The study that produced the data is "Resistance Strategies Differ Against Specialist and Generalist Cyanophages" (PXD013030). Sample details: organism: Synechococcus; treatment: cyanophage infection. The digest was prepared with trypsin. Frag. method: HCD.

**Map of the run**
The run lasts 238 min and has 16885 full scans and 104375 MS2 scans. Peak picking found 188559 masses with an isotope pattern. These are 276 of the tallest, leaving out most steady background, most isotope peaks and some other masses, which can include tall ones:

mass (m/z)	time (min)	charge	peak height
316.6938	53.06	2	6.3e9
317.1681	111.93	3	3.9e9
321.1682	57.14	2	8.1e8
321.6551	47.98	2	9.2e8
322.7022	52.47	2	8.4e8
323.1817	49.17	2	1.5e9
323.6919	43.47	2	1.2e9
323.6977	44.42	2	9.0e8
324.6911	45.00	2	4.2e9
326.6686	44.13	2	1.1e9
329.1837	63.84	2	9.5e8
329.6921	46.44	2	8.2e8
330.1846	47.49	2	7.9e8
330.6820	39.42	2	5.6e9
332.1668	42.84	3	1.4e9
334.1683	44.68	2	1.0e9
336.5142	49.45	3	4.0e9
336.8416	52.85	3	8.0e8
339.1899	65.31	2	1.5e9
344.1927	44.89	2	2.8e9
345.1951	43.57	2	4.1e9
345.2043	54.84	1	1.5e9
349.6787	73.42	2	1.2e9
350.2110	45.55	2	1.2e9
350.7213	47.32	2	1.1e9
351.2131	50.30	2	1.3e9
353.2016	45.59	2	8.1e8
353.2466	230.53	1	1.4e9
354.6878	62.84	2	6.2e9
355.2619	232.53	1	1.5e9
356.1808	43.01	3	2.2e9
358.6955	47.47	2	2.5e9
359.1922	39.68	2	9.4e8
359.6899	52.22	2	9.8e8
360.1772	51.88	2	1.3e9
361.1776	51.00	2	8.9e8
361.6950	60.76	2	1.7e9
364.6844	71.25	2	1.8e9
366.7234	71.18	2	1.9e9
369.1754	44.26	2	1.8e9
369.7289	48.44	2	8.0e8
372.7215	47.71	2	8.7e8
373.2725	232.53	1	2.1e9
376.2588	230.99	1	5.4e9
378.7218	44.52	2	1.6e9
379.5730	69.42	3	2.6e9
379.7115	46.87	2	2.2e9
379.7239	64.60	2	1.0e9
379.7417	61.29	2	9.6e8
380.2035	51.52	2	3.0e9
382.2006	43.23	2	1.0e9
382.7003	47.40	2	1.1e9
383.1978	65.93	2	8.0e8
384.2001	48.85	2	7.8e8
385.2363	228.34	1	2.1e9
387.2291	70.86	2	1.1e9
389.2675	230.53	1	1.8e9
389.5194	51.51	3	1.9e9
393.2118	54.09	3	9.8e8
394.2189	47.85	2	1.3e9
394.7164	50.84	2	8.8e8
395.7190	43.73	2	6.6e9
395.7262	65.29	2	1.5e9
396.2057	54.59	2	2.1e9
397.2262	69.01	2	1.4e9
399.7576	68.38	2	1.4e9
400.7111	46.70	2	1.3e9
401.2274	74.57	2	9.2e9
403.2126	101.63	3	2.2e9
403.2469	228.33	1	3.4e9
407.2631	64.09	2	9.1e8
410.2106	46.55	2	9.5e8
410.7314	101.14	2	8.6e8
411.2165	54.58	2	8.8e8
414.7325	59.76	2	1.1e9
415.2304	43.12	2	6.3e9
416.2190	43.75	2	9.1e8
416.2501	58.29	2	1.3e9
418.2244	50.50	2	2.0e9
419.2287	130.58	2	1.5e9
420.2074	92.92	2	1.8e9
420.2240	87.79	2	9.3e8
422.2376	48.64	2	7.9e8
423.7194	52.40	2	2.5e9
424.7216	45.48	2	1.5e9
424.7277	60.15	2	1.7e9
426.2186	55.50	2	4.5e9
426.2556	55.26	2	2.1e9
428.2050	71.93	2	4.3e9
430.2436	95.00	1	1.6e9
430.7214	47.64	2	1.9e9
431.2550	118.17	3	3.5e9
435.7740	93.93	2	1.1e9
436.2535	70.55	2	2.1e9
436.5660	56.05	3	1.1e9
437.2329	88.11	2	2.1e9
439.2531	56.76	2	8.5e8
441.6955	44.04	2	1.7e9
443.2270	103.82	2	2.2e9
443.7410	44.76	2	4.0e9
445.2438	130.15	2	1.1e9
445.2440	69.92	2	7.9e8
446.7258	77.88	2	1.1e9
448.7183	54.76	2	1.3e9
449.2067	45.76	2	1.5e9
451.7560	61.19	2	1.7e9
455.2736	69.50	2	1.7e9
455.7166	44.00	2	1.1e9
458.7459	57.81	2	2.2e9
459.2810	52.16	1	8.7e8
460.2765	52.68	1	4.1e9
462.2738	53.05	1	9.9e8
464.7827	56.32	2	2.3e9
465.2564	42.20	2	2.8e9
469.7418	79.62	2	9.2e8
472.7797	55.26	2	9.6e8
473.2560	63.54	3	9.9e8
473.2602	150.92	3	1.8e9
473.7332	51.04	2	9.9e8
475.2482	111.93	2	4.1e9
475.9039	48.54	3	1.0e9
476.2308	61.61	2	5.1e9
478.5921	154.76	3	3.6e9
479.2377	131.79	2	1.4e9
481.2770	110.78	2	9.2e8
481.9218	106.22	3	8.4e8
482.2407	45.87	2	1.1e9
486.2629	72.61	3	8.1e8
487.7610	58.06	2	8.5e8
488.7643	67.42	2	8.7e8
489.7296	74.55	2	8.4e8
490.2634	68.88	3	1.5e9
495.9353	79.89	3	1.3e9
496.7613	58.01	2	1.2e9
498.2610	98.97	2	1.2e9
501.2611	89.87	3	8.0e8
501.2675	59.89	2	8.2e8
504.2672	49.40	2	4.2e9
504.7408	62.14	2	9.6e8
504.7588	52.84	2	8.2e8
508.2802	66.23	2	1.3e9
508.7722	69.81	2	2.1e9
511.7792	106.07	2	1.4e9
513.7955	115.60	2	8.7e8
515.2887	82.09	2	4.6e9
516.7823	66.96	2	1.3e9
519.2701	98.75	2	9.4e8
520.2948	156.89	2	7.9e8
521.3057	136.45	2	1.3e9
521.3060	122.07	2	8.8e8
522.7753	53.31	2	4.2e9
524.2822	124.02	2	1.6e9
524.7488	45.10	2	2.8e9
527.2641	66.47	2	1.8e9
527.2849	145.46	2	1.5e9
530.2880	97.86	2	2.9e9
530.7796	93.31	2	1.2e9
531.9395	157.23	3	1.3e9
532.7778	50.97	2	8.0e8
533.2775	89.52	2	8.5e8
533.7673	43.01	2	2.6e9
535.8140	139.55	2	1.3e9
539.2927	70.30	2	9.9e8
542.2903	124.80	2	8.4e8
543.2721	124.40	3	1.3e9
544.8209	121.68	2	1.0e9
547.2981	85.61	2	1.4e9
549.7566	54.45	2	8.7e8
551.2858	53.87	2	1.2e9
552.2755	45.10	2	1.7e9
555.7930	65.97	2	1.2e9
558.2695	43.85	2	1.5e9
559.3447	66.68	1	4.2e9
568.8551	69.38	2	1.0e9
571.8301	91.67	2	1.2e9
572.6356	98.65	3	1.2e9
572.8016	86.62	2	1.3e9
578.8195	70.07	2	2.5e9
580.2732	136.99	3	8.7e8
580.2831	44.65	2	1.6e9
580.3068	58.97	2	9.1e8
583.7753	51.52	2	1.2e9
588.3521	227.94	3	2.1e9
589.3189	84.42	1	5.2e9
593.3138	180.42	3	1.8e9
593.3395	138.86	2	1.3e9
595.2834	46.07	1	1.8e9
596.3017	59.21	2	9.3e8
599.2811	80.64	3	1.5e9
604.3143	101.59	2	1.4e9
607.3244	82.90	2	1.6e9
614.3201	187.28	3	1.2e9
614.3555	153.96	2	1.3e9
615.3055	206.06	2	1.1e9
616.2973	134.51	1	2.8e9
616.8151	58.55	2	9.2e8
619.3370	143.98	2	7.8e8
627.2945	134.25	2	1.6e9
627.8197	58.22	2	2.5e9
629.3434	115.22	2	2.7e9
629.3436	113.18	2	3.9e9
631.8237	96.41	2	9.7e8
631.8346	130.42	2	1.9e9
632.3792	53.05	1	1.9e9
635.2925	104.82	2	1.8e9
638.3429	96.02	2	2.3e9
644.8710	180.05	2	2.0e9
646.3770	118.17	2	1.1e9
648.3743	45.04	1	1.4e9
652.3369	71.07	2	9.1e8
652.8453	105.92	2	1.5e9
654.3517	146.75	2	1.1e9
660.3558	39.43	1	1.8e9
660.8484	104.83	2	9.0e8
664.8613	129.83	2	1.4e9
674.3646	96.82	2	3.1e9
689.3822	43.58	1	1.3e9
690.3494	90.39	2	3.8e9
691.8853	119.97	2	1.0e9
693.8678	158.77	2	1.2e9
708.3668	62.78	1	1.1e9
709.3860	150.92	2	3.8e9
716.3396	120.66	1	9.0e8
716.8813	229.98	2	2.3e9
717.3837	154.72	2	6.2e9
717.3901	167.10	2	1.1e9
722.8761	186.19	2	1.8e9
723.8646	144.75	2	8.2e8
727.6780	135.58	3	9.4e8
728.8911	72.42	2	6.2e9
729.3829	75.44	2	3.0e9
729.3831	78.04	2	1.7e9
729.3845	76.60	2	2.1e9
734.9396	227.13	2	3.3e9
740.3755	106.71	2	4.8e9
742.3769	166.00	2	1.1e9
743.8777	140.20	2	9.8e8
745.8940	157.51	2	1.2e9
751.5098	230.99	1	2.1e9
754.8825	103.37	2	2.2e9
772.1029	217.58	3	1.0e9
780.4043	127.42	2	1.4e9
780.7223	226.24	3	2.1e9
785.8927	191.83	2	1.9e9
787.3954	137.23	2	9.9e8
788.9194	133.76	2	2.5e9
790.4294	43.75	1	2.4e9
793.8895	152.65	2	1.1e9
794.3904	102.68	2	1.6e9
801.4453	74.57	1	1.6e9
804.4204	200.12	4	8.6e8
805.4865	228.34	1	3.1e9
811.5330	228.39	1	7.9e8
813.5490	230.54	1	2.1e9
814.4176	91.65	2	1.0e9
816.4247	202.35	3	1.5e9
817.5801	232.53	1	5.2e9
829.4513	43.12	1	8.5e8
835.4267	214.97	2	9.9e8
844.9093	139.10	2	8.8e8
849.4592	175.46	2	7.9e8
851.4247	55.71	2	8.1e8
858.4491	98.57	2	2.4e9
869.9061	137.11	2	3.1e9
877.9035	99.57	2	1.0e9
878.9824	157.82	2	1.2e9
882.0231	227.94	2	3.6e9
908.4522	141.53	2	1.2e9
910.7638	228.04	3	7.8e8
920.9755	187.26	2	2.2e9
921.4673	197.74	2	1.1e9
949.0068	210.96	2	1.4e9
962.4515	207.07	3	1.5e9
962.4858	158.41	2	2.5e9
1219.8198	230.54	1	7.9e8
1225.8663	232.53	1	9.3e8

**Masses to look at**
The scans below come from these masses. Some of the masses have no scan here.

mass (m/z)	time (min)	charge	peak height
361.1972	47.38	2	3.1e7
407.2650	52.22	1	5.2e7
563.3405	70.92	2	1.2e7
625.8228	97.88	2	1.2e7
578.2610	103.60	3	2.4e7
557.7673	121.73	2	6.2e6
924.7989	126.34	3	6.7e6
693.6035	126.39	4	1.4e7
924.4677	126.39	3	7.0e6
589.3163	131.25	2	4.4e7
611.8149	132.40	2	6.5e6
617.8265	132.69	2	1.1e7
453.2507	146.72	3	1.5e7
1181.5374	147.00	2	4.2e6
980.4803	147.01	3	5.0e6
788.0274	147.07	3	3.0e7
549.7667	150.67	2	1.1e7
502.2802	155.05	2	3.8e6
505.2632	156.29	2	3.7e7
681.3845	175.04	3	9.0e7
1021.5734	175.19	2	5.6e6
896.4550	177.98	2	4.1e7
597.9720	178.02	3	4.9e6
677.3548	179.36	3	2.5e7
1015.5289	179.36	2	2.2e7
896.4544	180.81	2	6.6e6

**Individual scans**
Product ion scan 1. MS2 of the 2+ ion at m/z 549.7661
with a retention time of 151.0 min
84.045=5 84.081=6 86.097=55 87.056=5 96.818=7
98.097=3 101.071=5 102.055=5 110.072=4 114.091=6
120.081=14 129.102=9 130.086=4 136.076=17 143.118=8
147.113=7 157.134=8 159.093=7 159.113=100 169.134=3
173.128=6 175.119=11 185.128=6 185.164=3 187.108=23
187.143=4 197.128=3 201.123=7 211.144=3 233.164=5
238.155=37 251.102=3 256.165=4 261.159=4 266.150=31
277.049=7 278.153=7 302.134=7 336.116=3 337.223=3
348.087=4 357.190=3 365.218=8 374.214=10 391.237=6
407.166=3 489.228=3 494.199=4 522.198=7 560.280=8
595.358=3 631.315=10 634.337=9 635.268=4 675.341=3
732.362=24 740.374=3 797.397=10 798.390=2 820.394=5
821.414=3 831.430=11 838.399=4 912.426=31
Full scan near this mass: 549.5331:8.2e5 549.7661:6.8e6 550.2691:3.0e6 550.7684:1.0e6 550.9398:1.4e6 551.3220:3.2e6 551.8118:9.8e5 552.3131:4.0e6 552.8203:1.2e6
First choice: SVDYGWIMK
Conf.: 0.99
Peak annotations: 159.11 a2 | 86.10 imm(L/I) | 912.43 y7 | 187.11 b2 | 136.08 imm(Y) | 797.40 y6 | 374.21 y3-NH3 | 129.10 y1-H2O | 634.34 y5 | 159.09 imm(W) | 278.15 y2 | 147.11 y1 | 302.13 b3 | 522.20 internal DYGW | 391.24 y3 | 84.08 imm(K-NH3) | 130.09 y1-NH3 | 357.19 internal GWI | 336.12 internal DYG

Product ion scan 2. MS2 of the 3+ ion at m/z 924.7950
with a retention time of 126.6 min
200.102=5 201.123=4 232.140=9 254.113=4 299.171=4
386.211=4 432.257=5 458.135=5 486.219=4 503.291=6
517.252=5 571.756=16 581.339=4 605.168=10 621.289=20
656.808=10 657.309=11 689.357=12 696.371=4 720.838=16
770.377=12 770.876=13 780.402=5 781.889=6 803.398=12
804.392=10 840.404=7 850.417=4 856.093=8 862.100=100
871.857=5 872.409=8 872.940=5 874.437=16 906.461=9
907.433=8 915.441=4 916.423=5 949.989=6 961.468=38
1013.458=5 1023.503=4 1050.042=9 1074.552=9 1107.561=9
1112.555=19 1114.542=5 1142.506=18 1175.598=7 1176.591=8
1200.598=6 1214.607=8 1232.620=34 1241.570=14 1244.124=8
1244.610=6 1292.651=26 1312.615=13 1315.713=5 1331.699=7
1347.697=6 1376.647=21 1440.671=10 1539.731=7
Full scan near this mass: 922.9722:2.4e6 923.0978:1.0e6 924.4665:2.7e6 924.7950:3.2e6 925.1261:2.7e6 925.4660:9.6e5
First choice: SVPSSVDSISYKEHESHVEIVNLSK at M+2
Conf.: 0.85
Peak annotations: 862.10 y23^3 | 1232.62 b12-H2O | 1292.65 y23^2 | 1107.56 y19^2 | 906.46 y15^2 | 1050.04 y18^2 | 1244.12 y22^2 | 1200.60 y21^2 | 949.99 y16^2 | 696.37 y12^2

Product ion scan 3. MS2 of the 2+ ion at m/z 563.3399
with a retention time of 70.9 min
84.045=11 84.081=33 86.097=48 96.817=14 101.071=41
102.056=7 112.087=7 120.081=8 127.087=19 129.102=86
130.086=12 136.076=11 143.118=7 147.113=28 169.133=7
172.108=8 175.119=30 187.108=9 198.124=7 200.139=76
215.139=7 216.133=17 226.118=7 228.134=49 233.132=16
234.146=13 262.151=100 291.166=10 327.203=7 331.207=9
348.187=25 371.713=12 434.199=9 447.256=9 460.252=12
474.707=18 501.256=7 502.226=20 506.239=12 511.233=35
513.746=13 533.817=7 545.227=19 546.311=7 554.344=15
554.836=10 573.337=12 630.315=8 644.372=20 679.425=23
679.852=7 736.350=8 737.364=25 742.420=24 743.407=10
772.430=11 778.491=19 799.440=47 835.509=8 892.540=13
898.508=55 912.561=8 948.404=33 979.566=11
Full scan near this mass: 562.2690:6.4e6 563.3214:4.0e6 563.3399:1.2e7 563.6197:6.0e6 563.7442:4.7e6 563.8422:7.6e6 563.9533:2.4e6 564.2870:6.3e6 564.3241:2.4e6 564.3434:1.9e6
First choice: [+57.0215]-RPLAAIVGGSK
Conf.: 0.65
Peak annotations: 129.10 y1-H2O | 86.10 imm(L/I) | 84.08 imm(K-NH3) | 147.11 y1 | 348.19 y4 | 679.43 b6 | 778.49 b7 | 216.13 y2-H2O | 892.54 b9 | 234.15 y2 | 130.09 y1-NH3 | 979.57 b10 | 291.17 y3 | 447.26 y5 | 331.21 b6-H2O^2 | 835.51 b8 | 112.09 imm(R-NH3) | 327.20 internal IVGG

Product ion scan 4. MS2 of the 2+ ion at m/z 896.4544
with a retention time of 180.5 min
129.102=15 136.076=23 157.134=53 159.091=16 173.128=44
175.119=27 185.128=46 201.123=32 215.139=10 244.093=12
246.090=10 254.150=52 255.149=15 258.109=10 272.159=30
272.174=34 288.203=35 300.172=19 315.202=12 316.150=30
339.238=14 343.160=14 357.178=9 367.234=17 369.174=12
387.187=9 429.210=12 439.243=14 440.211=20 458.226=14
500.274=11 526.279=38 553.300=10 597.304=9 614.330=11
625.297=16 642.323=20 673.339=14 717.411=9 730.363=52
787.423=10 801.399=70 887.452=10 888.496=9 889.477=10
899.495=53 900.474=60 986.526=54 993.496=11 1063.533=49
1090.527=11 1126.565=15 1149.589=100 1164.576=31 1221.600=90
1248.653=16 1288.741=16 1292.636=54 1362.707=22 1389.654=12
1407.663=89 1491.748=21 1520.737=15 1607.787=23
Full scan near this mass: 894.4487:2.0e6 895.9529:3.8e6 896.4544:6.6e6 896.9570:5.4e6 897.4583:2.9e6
First choice: WLENVYSPNLATDLR at M+1
Conf.: 0.99
Peak annotations: 1149.59 y10 | 986.53 y9 | 899.50 y8 | 288.20 y2 | 272.17 a2 | 175.12 y1 | 136.08 imm(Y) | 1362.71 y12 | 1491.75 y13 | 642.32 b5 | 300.17 b2 | 159.09 imm(W) | 625.30 b5-NH3 | 1248.65 y11 | 673.34 y12-NH3^2 | 343.16 internal ENV | 429.21 b3 | 614.33 a5 | 887.45 prec-NH3^2 | 357.18 internal LEN

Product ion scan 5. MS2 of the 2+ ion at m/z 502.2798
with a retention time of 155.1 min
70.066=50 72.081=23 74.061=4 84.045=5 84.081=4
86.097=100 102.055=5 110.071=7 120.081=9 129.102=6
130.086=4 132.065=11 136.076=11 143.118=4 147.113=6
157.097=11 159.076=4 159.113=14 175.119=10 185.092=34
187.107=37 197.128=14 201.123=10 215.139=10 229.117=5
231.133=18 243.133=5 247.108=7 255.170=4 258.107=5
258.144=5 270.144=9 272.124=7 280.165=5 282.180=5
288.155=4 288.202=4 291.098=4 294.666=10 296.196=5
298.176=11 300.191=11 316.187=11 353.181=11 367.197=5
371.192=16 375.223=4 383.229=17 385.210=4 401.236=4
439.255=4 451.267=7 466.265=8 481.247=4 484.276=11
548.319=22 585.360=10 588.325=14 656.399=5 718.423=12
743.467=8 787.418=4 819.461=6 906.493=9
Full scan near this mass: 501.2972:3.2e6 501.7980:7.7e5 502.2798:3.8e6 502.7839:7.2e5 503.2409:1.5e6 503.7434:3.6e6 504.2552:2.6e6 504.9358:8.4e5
First choice: PSYAPIVEK
Conf.: 0.80
Peak annotations: 86.10 imm(L/I) | 70.07 imm(P) | 185.09 b2 | 72.08 imm(V) | 157.10 a2 | 136.08 imm(Y) | 585.36 y5 | 906.49 y8 | 147.11 y1 | 819.46 y7 | 129.10 y1-H2O | 258.14 y2-H2O | 656.40 y6 | 102.06 imm(E) | 84.05 imm(E-H2O) | 282.18 internal API | 439.26 internal PIVE | 130.09 y1-NH3 | 84.08 imm(K-NH3) | 375.22 y3

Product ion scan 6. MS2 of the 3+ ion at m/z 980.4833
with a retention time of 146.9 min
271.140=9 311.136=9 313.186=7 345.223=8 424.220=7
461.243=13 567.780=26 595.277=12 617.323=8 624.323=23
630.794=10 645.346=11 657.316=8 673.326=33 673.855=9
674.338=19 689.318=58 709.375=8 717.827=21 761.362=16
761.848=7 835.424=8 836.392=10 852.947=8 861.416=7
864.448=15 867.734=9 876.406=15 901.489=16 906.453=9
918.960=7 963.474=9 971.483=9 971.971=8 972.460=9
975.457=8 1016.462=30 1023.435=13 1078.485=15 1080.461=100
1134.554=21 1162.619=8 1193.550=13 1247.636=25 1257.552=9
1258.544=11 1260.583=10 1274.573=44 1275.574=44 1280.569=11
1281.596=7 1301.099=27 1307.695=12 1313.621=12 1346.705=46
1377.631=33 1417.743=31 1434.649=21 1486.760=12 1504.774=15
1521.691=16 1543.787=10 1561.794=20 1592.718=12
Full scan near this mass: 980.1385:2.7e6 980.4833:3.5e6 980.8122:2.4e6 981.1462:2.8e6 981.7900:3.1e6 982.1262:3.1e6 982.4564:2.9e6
First choice: LAQAQAADHLDLVASGPSIGM[+15.9949]DDEATAVR at M+1
Conf.: 0.99
Peak annotations: 1080.46 y10 | 689.32 y13^2 | 1346.71 b13 | 1377.63 y13 | 1417.74 b14 | 1016.46 y10-CH4SO | 567.78 b11^2 | 1247.64 b12 | 624.32 b12^2 | 1134.55 b11 | 1434.65 y14 | 717.83 y14^2 | 1561.79 b16 | 1521.69 y15 | 876.41 y8 | 1504.77 b15 | 1023.44 y9 | 1193.55 y11 | 1486.76 b15-H2O | 1313.62 y26^2 | 1592.72 y16 | 1280.57 y12 | 1543.79 b16-H2O | 271.14 internal AQA | 673.86 b13^2 | 657.32 y13-CH4SO^2 | 345.22 y3 | 709.38 b14^2 | 313.19 b3

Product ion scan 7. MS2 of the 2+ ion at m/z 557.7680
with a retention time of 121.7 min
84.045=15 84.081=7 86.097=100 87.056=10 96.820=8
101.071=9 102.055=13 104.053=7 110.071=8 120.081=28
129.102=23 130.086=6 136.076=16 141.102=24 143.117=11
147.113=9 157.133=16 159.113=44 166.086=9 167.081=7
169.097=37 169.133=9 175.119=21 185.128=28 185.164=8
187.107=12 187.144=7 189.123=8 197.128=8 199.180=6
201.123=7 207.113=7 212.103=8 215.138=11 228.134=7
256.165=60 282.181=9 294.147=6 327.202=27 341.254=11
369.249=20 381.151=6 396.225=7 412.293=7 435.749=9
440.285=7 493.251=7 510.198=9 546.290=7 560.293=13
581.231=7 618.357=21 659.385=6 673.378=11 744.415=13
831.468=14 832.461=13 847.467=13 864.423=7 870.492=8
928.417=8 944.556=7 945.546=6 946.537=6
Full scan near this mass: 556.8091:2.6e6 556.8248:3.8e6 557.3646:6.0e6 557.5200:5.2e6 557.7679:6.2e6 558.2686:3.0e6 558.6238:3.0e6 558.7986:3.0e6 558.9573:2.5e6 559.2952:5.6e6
Relative to scan 1, this peptide measures about 16.00 Da heavier. The peaks in common include that scan's b2 and y1. Moved by the same mass: scan 1's y7 to 928.42.
First choice: SVDYGWIM[+15.9949]K
Conf.: 0.85
Peak annotations: 86.10 imm(L/I) | 159.11 a2 | 169.10 b2-H2O | 129.10 y1-H2O | 136.08 imm(Y) | 187.11 b2 | 147.11 y1 | 928.42 y7 | 864.42 y7-CH4SO | 84.08 imm(K-NH3) | 104.05 imm(M) | 130.09 y1-NH3 | 294.15 y2

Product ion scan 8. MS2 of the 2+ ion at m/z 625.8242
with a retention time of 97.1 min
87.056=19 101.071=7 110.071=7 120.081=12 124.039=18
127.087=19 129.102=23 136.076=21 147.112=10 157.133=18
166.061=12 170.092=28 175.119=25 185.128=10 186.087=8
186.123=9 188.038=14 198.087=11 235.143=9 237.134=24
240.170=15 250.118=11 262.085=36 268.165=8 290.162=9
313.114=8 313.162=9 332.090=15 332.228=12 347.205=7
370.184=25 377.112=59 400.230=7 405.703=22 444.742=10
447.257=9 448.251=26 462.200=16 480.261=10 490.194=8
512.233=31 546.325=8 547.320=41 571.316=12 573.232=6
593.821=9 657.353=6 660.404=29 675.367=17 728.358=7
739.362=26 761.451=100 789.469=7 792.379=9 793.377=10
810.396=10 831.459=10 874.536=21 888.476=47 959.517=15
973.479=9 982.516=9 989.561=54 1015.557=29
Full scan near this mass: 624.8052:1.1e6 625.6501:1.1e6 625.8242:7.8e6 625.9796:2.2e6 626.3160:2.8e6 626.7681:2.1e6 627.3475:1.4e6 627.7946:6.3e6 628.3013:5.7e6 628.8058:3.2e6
First choice: [+57.0215]-GM[+15.9949]DITIVTTAR
Conf.: 0.90
Peak annotations: 761.45 y7 | 377.11 b3 | 989.56 y9 | 547.32 y5 | 262.09 b2 | 660.40 y6 | 448.25 y4 | 175.12 y1 | 874.54 y8 | 87.06 a1 | 462.20 a4 | 198.09 b2-CH4SO | 593.82 prec-CH4SO^2 | 490.19 b4 | 313.11 b3-CH4SO | 347.21 y3 | 573.23 b5-H2O

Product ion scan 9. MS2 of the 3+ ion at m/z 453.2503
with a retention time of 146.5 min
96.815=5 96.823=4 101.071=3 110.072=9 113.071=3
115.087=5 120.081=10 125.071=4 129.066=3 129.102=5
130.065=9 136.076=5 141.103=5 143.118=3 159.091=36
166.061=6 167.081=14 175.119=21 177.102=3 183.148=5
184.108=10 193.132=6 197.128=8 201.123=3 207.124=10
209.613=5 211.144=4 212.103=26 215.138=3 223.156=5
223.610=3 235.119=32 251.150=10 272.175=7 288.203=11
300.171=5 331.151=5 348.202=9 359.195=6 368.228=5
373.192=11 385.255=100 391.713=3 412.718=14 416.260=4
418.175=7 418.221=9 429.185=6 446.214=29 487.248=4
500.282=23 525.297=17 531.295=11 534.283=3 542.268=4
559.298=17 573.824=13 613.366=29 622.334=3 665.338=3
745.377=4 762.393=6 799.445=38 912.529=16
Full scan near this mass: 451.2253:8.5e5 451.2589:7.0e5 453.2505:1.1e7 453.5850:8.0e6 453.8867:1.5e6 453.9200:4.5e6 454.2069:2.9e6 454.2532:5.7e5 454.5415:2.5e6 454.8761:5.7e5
First choice: PNPHIWLDPIR
Conf.: 0.99
Peak annotations: 385.26 y3 | 799.45 y6 | 159.09 imm(W) | 235.12 internal PH | 613.37 y5 | 446.21 b4 | 212.10 b2 | 500.28 y4 | 175.12 y1 | 559.30 b5 | 525.30 y8^2 | 912.53 y7 | 573.82 y9^2 | 373.19 b6^2 | 288.20 y2 | 184.11 a2 | 251.15 internal HI | 207.12 internal PH-CO | 110.07 imm(H) | 348.20 internal PHI | 418.22 a4 | 272.18 internal IW-CO | 193.13 y3^2 | 762.39 internal PHIWLD | 429.19 b4-NH3 | 368.23 y3-NH3 | 183.15 internal PI-CO | 223.16 internal HI-CO | 300.17 internal IW | 745.38 b6 | 542.27 b5-NH3 | 487.25 b8^2 | 211.14 internal PI | 391.71 y6-NH3^2 | 223.61 b4^2 | 534.28 internal PHIW | 622.33 y10-NH3^2

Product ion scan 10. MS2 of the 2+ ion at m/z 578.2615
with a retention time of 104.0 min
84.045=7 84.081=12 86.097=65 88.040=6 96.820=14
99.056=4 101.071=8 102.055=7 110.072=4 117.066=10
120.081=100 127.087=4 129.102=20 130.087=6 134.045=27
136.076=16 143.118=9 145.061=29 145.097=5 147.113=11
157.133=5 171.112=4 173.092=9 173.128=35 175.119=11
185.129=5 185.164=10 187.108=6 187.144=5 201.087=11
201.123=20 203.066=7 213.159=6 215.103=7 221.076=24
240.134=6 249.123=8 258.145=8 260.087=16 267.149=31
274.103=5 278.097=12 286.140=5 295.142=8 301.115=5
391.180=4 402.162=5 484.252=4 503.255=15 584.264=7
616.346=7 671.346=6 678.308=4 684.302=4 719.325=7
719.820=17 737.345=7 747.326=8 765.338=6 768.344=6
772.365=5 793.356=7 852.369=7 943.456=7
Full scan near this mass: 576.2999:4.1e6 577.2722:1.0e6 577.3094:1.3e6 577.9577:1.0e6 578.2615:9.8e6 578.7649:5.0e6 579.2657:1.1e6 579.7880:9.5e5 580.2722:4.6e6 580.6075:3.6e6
First choice: SLTGDQYLGSD
Conf.: 0.99
Peak annotations: 86.10 imm(L/I) | 173.13 a2 | 134.05 y1 | 221.08 y2 | 201.12 b2 | 136.08 imm(Y) | 260.09 y3-H2O | 278.10 y3 | 747.33 b7-H2O | 101.07 imm(Q) | 258.15 internal LGS | 203.07 y2-H2O | 584.26 b6-H2O | 84.05 imm(Q-NH3) | 737.35 a7 | 88.04 imm(D) | 765.34 b7 | 240.13 internal LGS-H2O | 301.12 internal GDQ | 274.10 internal TGD | 402.16 internal TGDQ | 391.18 y4

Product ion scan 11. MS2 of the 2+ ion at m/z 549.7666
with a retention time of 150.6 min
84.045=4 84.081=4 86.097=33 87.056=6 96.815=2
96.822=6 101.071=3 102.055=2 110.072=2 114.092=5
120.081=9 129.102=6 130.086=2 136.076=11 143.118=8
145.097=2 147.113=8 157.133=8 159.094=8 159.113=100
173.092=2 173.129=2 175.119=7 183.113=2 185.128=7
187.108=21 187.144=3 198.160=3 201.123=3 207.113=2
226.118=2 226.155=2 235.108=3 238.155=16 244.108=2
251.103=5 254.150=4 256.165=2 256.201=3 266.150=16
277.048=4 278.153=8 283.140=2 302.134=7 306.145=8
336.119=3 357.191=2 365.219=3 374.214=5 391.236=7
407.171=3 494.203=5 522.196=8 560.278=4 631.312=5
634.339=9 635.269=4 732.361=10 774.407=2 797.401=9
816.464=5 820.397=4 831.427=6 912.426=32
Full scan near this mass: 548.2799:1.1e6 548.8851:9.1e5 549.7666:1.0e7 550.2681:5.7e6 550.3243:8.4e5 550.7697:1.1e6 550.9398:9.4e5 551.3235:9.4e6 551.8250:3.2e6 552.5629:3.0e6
The same precursor as scan 1 and at about the same time. Shared peaks include scan 1's b2, b3, y1, y2, y3, y5, y6 and y7.
First choice: SVDYGWIMK
Conf.: 0.99
Peak annotations: 159.11 a2 | 86.10 imm(L/I) | 912.43 y7 | 187.11 b2 | 136.08 imm(Y) | 797.40 y6 | 634.34 y5 | 147.11 y1 | 522.20 internal DYGW | 159.09 imm(W) | 278.15 y2 | 302.13 b3 | 391.24 y3 | 129.10 y1-H2O | 374.21 y3-NH3 | 84.08 imm(K-NH3) | 336.12 internal DYG | 407.17 internal YGW | 130.09 y1-NH3 | 357.19 internal GWI | 244.11 internal GW

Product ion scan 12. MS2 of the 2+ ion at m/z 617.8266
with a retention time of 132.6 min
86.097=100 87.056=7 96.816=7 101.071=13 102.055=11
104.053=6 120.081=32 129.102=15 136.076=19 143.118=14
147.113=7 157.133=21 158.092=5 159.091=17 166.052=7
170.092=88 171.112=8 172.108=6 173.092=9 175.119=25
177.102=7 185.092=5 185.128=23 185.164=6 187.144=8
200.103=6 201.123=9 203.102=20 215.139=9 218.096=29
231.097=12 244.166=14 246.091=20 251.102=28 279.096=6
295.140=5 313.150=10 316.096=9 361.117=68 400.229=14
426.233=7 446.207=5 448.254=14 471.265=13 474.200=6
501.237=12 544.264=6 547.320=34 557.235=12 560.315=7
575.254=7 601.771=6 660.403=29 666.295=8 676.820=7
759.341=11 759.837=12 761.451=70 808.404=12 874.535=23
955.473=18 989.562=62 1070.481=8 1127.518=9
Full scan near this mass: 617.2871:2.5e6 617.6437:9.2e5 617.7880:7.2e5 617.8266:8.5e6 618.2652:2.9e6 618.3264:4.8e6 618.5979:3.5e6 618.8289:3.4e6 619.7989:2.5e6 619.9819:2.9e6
Relative to scan 8, the neutral mass is about 16.00 Da lighter. Recurring here: that scan's y1, y4, y5, y6, y7, y8 and y9. Moved by the same mass: that scan's b2 to 246.09, b3 to 361.12, b4 to 474.20.
First choice: [+57.0215]-GMDITIVTTAR
Conf.: 0.65
Could also be: GM[+57.0215]DITIVTTAR (confidence 0.05)
The fragments leave the site open.
Peak annotations (first sequence): 86.10 imm(L/I) | 761.45 y7 | 361.12 b3 | 989.56 y9 | 547.32 y5 | 218.10 a2 | 660.40 y6 | 175.12 y1 | 874.54 y8 | 203.10 internal TT | 246.09 b2 | 448.25 y4 | 557.24 b5-H2O | 201.12 internal VT | 173.09 internal TA | 215.14 internal IT | 187.14 internal IT-CO | 87.06 a1 | 575.25 b5 | 104.05 imm(M) | 474.20 b4 | 185.09 internal TT-H2O | 158.09 y1-NH3 | 446.21 a4

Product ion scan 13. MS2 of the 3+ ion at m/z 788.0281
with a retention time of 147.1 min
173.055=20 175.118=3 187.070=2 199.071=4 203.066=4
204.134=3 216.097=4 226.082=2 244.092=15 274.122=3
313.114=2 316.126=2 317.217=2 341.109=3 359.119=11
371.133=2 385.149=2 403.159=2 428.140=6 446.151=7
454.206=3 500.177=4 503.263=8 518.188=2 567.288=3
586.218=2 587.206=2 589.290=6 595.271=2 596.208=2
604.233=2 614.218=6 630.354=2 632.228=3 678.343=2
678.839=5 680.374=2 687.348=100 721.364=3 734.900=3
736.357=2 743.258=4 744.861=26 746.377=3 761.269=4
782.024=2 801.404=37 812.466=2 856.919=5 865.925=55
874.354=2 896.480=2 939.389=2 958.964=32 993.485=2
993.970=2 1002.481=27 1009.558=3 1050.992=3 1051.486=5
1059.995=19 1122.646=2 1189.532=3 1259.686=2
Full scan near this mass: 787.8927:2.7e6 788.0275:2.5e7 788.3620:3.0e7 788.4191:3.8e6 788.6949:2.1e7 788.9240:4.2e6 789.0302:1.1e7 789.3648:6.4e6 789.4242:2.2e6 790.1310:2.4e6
First choice: DGADSWEIDPVGDRQPSNFTR
Conf.: 0.99
Peak annotations: 687.35 y12^2 | 865.93 y15^2 | 801.40 y14^2 | 958.96 y16^2 | 1002.48 y17^2 | 744.86 y13^2 | 173.06 b2 | 1060.00 y18^2 | 244.09 b3 | 359.12 b4 | 503.26 y8^2 | 446.15 b5 | 428.14 b5-H2O | 589.29 y10^2 | 614.22 b6-H2O | 856.92 y15-H2O^2 | 1051.49 y18-NH3^2 | 678.84 y12-NH3^2 | 743.26 b7-H2O | 203.07 internal DS | 761.27 b7 | 216.10 a3 | 175.12 y1 | 341.11 b4-H2O | 721.36 y6 | 632.23 b6 | 1050.99 y18-H2O^2 | 604.23 a6 | 678.34 y12-H2O^2 | 993.97 y17-NH3^2 | 782.02 prec-H2O^3 | 403.16 internal SWE | 518.19 internal DSWE | 226.08 b3-H2O | 874.35 b8 | 385.15 internal SWE-H2O | 316.13 internal WE | 187.07 internal AD

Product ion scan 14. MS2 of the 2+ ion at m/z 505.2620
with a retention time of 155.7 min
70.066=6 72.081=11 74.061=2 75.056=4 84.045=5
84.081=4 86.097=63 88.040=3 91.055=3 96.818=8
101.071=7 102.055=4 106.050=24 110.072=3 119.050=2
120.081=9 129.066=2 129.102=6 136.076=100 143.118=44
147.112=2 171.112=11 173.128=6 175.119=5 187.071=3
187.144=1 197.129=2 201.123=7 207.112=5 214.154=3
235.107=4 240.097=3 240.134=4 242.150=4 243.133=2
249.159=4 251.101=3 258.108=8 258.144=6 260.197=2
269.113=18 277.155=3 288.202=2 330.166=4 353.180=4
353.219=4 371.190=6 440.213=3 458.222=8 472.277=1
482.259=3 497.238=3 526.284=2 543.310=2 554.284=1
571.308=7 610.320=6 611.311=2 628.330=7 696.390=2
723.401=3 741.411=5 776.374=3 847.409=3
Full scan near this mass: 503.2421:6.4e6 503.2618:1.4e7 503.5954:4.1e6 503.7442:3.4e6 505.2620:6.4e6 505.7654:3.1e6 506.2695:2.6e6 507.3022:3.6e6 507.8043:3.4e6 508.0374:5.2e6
First choice: GISLEQIYS
Conf.: 0.99
Peak annotations: 136.08 imm(Y) | 86.10 imm(L/I) | 143.12 a2 | 106.05 y1 | 269.11 y2 | 171.11 b2 | 458.22 internal SLEQ | 258.11 internal EQ | 628.33 b6 | 101.07 imm(Q) | 201.12 internal IS | 173.13 internal IS-CO | 371.19 internal LEQ | 610.32 b6-H2O | 258.14 b3 | 741.41 b7 | 84.05 imm(E-H2O) | 102.06 imm(E) | 240.13 b3-H2O | 353.22 b4-H2O | 242.15 internal QI | 249.16 internal IY-CO | 353.18 internal LEQ-H2O | 330.17 internal SLE | 88.04 y1-H2O | 240.10 internal EQ-H2O | 251.10 y2-H2O | 214.15 internal QI-CO | 277.16 internal IY | 723.40 b7-H2O | 482.26 b5-H2O | 243.13 internal LE

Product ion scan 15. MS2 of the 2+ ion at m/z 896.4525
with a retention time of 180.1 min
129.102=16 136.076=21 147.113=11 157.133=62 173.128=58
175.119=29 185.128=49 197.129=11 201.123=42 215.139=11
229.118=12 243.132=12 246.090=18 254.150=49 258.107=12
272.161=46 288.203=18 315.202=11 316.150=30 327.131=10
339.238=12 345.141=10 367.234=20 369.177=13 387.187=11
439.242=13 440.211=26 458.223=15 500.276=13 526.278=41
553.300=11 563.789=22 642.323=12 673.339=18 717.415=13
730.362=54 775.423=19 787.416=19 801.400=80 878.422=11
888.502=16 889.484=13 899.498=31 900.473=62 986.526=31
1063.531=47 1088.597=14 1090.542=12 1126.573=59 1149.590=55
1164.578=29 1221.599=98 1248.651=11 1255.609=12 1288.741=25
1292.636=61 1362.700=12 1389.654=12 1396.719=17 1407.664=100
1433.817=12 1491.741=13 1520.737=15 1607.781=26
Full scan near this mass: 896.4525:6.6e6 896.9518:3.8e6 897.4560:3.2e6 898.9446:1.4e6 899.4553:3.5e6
First choice: WLENVYSPNLATDLR at M+1
Conf.: 0.85
Peak annotations: 1149.59 y10 | 986.53 y9 | 899.50 y8 | 175.12 y1 | 136.08 imm(Y) | 288.20 y2 | 673.34 y12-NH3^2 | 1491.74 y13 | 642.32 b5 | 1362.70 y12 | 1248.65 y11

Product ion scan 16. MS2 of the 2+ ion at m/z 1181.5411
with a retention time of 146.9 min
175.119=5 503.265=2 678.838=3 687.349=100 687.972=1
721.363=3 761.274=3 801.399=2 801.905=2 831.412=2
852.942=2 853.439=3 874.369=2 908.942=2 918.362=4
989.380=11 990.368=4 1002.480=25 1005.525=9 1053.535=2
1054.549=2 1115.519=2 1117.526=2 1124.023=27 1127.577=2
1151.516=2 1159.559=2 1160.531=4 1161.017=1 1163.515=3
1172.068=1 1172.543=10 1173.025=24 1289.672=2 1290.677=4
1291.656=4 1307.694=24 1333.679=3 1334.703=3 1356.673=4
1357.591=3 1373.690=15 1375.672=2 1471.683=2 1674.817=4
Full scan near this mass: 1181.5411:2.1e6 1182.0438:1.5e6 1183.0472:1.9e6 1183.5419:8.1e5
The same neutral mass as scan 13, in a different charge state and at about the same time. Recurring here: scan 13's b7, y1, y6, y12^2, y14^2 and y17^2.
First choice: DGADSWEIDPVGDRQPSNFTR
Conf.: 0.90
Peak annotations: 687.35 y12^2 | 1124.02 y20^2 | 1002.48 y17^2 | 1173.03 prec-NH3^2 | 1373.69 y12 | 989.38 b9 | 1172.54 prec-H2O^2 | 1005.53 y8 | 175.12 y1 | 1356.67 y12-NH3 | 678.84 y12-NH3^2 | 761.27 b7 | 721.36 y6 | 801.91 y14^2+i | 1471.68 y13-NH3 | 831.41 y7-H2O | 801.40 y14^2 | 1159.56 y10-H2O | 1115.52 y20-NH3^2

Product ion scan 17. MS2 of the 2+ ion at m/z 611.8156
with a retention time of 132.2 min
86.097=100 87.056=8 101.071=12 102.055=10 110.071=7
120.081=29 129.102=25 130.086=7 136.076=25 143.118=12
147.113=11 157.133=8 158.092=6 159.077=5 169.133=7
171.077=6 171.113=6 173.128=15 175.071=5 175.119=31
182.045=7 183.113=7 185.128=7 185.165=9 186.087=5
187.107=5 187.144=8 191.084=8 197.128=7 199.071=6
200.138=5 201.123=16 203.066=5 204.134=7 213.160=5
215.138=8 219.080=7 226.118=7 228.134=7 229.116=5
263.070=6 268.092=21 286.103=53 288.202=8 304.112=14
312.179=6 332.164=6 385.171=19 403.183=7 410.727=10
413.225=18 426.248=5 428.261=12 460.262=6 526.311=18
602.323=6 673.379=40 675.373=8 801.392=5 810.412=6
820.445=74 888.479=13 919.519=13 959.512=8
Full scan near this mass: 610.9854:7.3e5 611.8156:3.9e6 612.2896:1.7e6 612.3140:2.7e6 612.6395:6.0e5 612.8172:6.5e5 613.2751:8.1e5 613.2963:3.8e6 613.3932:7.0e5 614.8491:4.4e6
First choice: DSTVFFITHR
Conf.: 0.99
Peak annotations: 86.10 imm(L/I) | 820.45 y6 | 286.10 b3-H2O | 673.38 y5 | 175.12 y1 | 120.08 imm(F) | 385.17 b4-H2O | 413.23 y3 | 526.31 y4 | 201.12 internal TV | 173.13 internal TV-CO | 304.11 b3 | 919.52 y7 | 410.73 y6^2 | 187.14 internal IT-CO | 215.14 internal IT | 403.18 b4 | 110.07 imm(H) | 183.11 internal TV-H2O | 197.13 internal IT-H2O | 810.41 b7 | 312.18 y2 | 460.26 y7^2 | 158.09 y1-NH3 | 175.07 a2 | 203.07 b2

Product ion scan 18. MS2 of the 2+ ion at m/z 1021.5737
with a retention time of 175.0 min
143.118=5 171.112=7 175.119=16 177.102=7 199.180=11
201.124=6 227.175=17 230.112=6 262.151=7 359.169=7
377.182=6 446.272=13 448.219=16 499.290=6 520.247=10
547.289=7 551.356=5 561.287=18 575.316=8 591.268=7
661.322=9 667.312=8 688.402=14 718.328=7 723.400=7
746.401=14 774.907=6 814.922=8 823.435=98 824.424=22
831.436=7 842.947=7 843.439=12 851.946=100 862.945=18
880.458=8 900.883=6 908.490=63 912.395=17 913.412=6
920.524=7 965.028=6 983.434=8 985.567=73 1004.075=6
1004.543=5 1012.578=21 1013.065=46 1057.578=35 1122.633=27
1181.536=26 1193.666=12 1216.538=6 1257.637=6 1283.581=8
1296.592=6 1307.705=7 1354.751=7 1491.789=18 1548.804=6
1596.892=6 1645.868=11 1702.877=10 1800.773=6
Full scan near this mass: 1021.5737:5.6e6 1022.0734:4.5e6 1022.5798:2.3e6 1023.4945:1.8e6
First choice: LLLGPGPSNAHPTVLEALSR
Conf.: 0.99
Peak annotations: 851.95 y17^2 | 823.44 y16^2 | 985.57 y9 | 908.49 y18^2 | 1013.07 prec-NH3^2 | 1057.58 b11 | 1122.63 y10 | 1012.58 prec-H2O^2 | 1491.79 y14 | 227.18 b2 | 175.12 y1 | 688.40 y6 | 746.40 y14^2 | 446.27 y4 | 1193.67 y11 | 843.44 y17-NH3^2 | 1645.87 y16 | 199.18 a2 | 1702.88 y17 | 814.92 y16-NH3^2 | 575.32 y5 | 171.11 internal LG | 842.95 y17-H2O^2 | 262.15 y2 | 920.52 b10 | 1307.71 y12 | 1354.75 b14 | 965.03 y19^2 | 1548.80 y15 | 774.91 y15^2 | 1596.89 b16 | 201.12 internal TV | 551.36 b6 | 143.12 internal LG-CO

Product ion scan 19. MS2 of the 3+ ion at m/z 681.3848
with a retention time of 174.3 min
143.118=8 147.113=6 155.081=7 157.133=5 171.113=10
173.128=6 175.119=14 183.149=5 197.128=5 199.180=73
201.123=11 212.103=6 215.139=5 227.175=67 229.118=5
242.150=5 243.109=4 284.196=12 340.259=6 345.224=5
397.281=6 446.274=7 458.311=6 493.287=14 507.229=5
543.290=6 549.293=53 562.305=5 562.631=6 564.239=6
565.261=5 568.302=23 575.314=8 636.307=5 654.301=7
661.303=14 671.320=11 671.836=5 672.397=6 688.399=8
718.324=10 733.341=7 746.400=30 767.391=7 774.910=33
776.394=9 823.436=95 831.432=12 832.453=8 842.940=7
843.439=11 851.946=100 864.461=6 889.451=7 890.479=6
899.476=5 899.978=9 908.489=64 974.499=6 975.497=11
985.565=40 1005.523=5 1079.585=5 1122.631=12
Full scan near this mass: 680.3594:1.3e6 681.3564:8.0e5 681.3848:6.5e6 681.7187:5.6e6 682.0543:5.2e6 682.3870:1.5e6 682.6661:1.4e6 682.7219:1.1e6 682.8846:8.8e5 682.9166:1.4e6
Same neutral mass as scan 18, in a different charge state. Shared peaks include that scan's y6, y9, y10, y14^2, y15^2, y16^2, y17^2 and y18^2.
First choice: LLLGPGPSNAHPTVLEALSR
Conf.: 0.99
Peak annotations: 851.95 y17^2 | 823.44 y16^2 | 199.18 a2 | 227.18 b2 | 908.49 y18^2 | 985.57 y9 | 774.91 y15^2 | 746.40 y14^2 | 568.30 y17^3 | 493.29 y9^2 | 175.12 y1 | 1122.63 y10 | 284.20 internal LLG | 201.12 internal TV | 843.44 y17-NH3^2 | 171.11 internal LG | 899.98 y18-NH3^2 | 832.45 b9-NH3 | 575.31 y5 | 143.12 internal LG-CO | 688.40 y6 | 155.08 internal GP | 842.94 y17-H2O^2 | 446.27 y4 | 397.28 b4 | 212.10 internal GPG | 173.13 internal TV-CO | 340.26 b3 | 899.48 y18-H2O^2 | 507.23 internal PSNAH

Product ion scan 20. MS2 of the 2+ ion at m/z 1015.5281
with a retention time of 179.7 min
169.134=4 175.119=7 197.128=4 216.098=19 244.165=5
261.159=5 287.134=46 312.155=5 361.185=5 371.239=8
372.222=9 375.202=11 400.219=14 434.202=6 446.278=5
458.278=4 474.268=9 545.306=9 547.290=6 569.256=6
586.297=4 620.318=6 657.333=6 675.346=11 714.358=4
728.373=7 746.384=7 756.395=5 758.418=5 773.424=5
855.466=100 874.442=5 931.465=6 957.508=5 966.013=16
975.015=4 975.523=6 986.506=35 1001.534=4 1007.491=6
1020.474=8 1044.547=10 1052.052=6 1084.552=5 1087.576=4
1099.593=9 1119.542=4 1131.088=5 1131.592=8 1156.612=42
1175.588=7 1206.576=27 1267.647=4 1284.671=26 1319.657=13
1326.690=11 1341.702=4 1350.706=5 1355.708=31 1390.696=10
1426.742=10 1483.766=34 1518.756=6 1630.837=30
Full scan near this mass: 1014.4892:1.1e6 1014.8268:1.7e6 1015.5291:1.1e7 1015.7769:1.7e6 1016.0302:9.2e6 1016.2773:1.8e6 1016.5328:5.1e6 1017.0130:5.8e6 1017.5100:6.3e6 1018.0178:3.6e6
First choice: SQAIFGAAQGLMPGGVSSPVR
Conf.: 0.99
Peak annotations: 855.47 y9 | 287.13 b3 | 1156.61 y12 | 986.51 y10 | 1483.77 y16 | 1355.71 y14 | 1630.84 y17 | 1284.67 y13 | 216.10 b2 | 400.22 b4 | 675.35 b7 | 1426.74 y15 | 1044.55 b11 | 545.31 y5 | 372.22 a4 | 1099.59 y11 | 371.24 y3 | 728.37 b8-H2O | 1175.59 b12 | 175.12 y1 | 746.38 b8 | 931.47 b10 | 657.33 b7-H2O | 547.29 b5 | 874.44 b9 | 261.16 internal IF | 758.42 y8 | 1267.65 y13-NH3 | 169.13 internal PV-CO | 586.30 b6-H2O | 197.13 internal PV

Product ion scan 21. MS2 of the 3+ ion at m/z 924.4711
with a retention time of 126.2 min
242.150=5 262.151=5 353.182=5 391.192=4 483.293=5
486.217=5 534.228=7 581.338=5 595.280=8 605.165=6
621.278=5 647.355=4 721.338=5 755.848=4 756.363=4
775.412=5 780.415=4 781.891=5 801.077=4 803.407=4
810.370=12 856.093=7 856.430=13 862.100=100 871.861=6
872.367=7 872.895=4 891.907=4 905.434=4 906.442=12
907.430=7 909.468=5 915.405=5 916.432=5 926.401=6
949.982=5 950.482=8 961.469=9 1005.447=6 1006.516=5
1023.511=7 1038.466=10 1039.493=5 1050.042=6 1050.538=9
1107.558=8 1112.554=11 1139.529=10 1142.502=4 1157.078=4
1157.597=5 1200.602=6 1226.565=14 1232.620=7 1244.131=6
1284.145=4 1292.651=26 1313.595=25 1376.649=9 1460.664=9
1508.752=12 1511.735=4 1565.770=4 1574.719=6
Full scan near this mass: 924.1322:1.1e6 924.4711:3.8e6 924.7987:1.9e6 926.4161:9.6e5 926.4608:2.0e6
First choice: SVPSSVDSISYKEHESHVEIVNLSK at M+1
Conf.: 0.90
Peak annotations: 862.10 y23^3 | 1292.65 y23^2 | 1050.54 y18^2+i | 1107.56 y19^2 | 950.48 y16^2+i | 1232.62 b12-H2O | 1050.04 y18^2 | 1244.13 y22^2 | 1200.60 y21^2 | 353.18 b4-H2O | 949.98 y16^2 | 1006.52 y17^2 | 1157.08 y20^2 | 1284.15 y23-NH3^2

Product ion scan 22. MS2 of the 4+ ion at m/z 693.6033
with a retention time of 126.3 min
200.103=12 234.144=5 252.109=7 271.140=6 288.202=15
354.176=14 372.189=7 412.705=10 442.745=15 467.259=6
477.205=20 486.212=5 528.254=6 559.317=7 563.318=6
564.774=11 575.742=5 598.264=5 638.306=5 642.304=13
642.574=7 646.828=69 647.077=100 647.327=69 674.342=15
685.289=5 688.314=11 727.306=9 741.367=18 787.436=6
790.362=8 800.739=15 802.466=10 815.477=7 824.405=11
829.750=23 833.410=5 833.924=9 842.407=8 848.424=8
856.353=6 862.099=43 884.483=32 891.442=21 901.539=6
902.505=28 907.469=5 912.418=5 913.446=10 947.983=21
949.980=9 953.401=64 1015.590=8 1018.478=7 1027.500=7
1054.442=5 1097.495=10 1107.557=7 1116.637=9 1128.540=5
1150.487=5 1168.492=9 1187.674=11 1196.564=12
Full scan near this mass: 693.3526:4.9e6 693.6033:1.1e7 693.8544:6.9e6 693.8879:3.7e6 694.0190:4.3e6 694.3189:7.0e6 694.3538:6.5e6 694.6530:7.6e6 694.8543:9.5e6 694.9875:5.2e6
First choice: SVPSSVDSISYKEHESHVEIVNLSK at M+1
Conf.: 0.90
Peak annotations: 647.08 y23^4+i | 647.33 y23^4+2i | 646.83 y23^4 | 862.10 y23^3 | 829.75 y22^3 | 800.74 y21^3 | 802.47 y7 | 949.98 y16^2 | 1107.56 y19^2 | 563.32 y10^2 | 901.54 y8 | 234.14 y2

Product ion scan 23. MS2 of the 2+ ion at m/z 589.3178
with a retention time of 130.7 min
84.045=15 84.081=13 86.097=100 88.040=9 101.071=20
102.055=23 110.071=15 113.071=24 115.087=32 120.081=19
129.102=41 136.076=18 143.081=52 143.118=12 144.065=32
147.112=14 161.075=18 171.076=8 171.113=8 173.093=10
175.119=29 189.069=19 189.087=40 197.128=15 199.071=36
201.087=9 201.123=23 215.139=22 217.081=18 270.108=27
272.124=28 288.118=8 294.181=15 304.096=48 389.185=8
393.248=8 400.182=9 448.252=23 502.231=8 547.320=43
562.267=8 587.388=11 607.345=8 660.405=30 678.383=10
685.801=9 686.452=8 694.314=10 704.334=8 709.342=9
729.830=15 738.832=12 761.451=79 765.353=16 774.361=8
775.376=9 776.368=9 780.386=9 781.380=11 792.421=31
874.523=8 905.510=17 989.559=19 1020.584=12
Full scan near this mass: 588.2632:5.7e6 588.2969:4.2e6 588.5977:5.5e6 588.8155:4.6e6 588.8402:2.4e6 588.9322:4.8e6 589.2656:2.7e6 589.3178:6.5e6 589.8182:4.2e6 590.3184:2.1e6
Relative to scan 8, this peptide measures about 73.01 Da lighter. Recurring here: that scan's y1, y4, y5, y6, y7 and y9. Shifted by that mass: that scan's b2 to 189.07, b3 to 304.10.
First choice: GMDITIVTTAR
Conf.: 0.99
Peak annotations: 86.10 imm(L/I) | 761.45 y7 | 304.10 b3 | 547.32 y5 | 660.41 y6 | 175.12 y1 | 448.25 y4 | 989.56 y9 | 189.07 b2 | 161.08 a2 | 88.04 imm(D)

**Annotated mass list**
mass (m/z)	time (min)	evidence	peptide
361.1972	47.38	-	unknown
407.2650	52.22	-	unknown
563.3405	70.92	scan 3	[+57.0215]-RPLAAIVGGSK (uncertain)
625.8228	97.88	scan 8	[+57.0215]-GM[+15.9949]DITIVTTAR
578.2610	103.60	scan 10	SLTGDQYLGSD
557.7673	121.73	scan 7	SVDYGWIM[+15.9949]K
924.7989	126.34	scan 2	SVPSSVDSISYKEHESHVEIVNLSK at M+2
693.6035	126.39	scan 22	SVPSSVDSISYKEHESHVEIVNLSK at M+1
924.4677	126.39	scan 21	SVPSSVDSISYKEHESHVEIVNLSK at M+1
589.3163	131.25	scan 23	GMDITIVTTAR
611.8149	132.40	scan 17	DSTVFFITHR
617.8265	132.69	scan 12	[+57.0215]-GMDITIVTTAR (uncertain)
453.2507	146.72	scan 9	PNPHIWLDPIR
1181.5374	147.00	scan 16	DGADSWEIDPVGDRQPSNFTR
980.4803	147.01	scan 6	LAQAQAADHLDLVASGPSIGM[+15.9949]DDEATAVR at M+1
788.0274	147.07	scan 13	DGADSWEIDPVGDRQPSNFTR
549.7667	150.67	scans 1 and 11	SVDYGWIMK
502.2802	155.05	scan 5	PSYAPIVEK (uncertain)
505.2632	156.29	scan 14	GISLEQIYS
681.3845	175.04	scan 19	LLLGPGPSNAHPTVLEALSR
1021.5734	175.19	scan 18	LLLGPGPSNAHPTVLEALSR
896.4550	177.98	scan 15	WLENVYSPNLATDLR at M+1
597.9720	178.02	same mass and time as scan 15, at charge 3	WLENVYSPNLATDLR at M+1
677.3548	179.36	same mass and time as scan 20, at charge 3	SQAIFGAAQGLMPGGVSSPVR
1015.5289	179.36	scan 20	SQAIFGAAQGLMPGGVSSPVR
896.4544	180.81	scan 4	WLENVYSPNLATDLR at M+1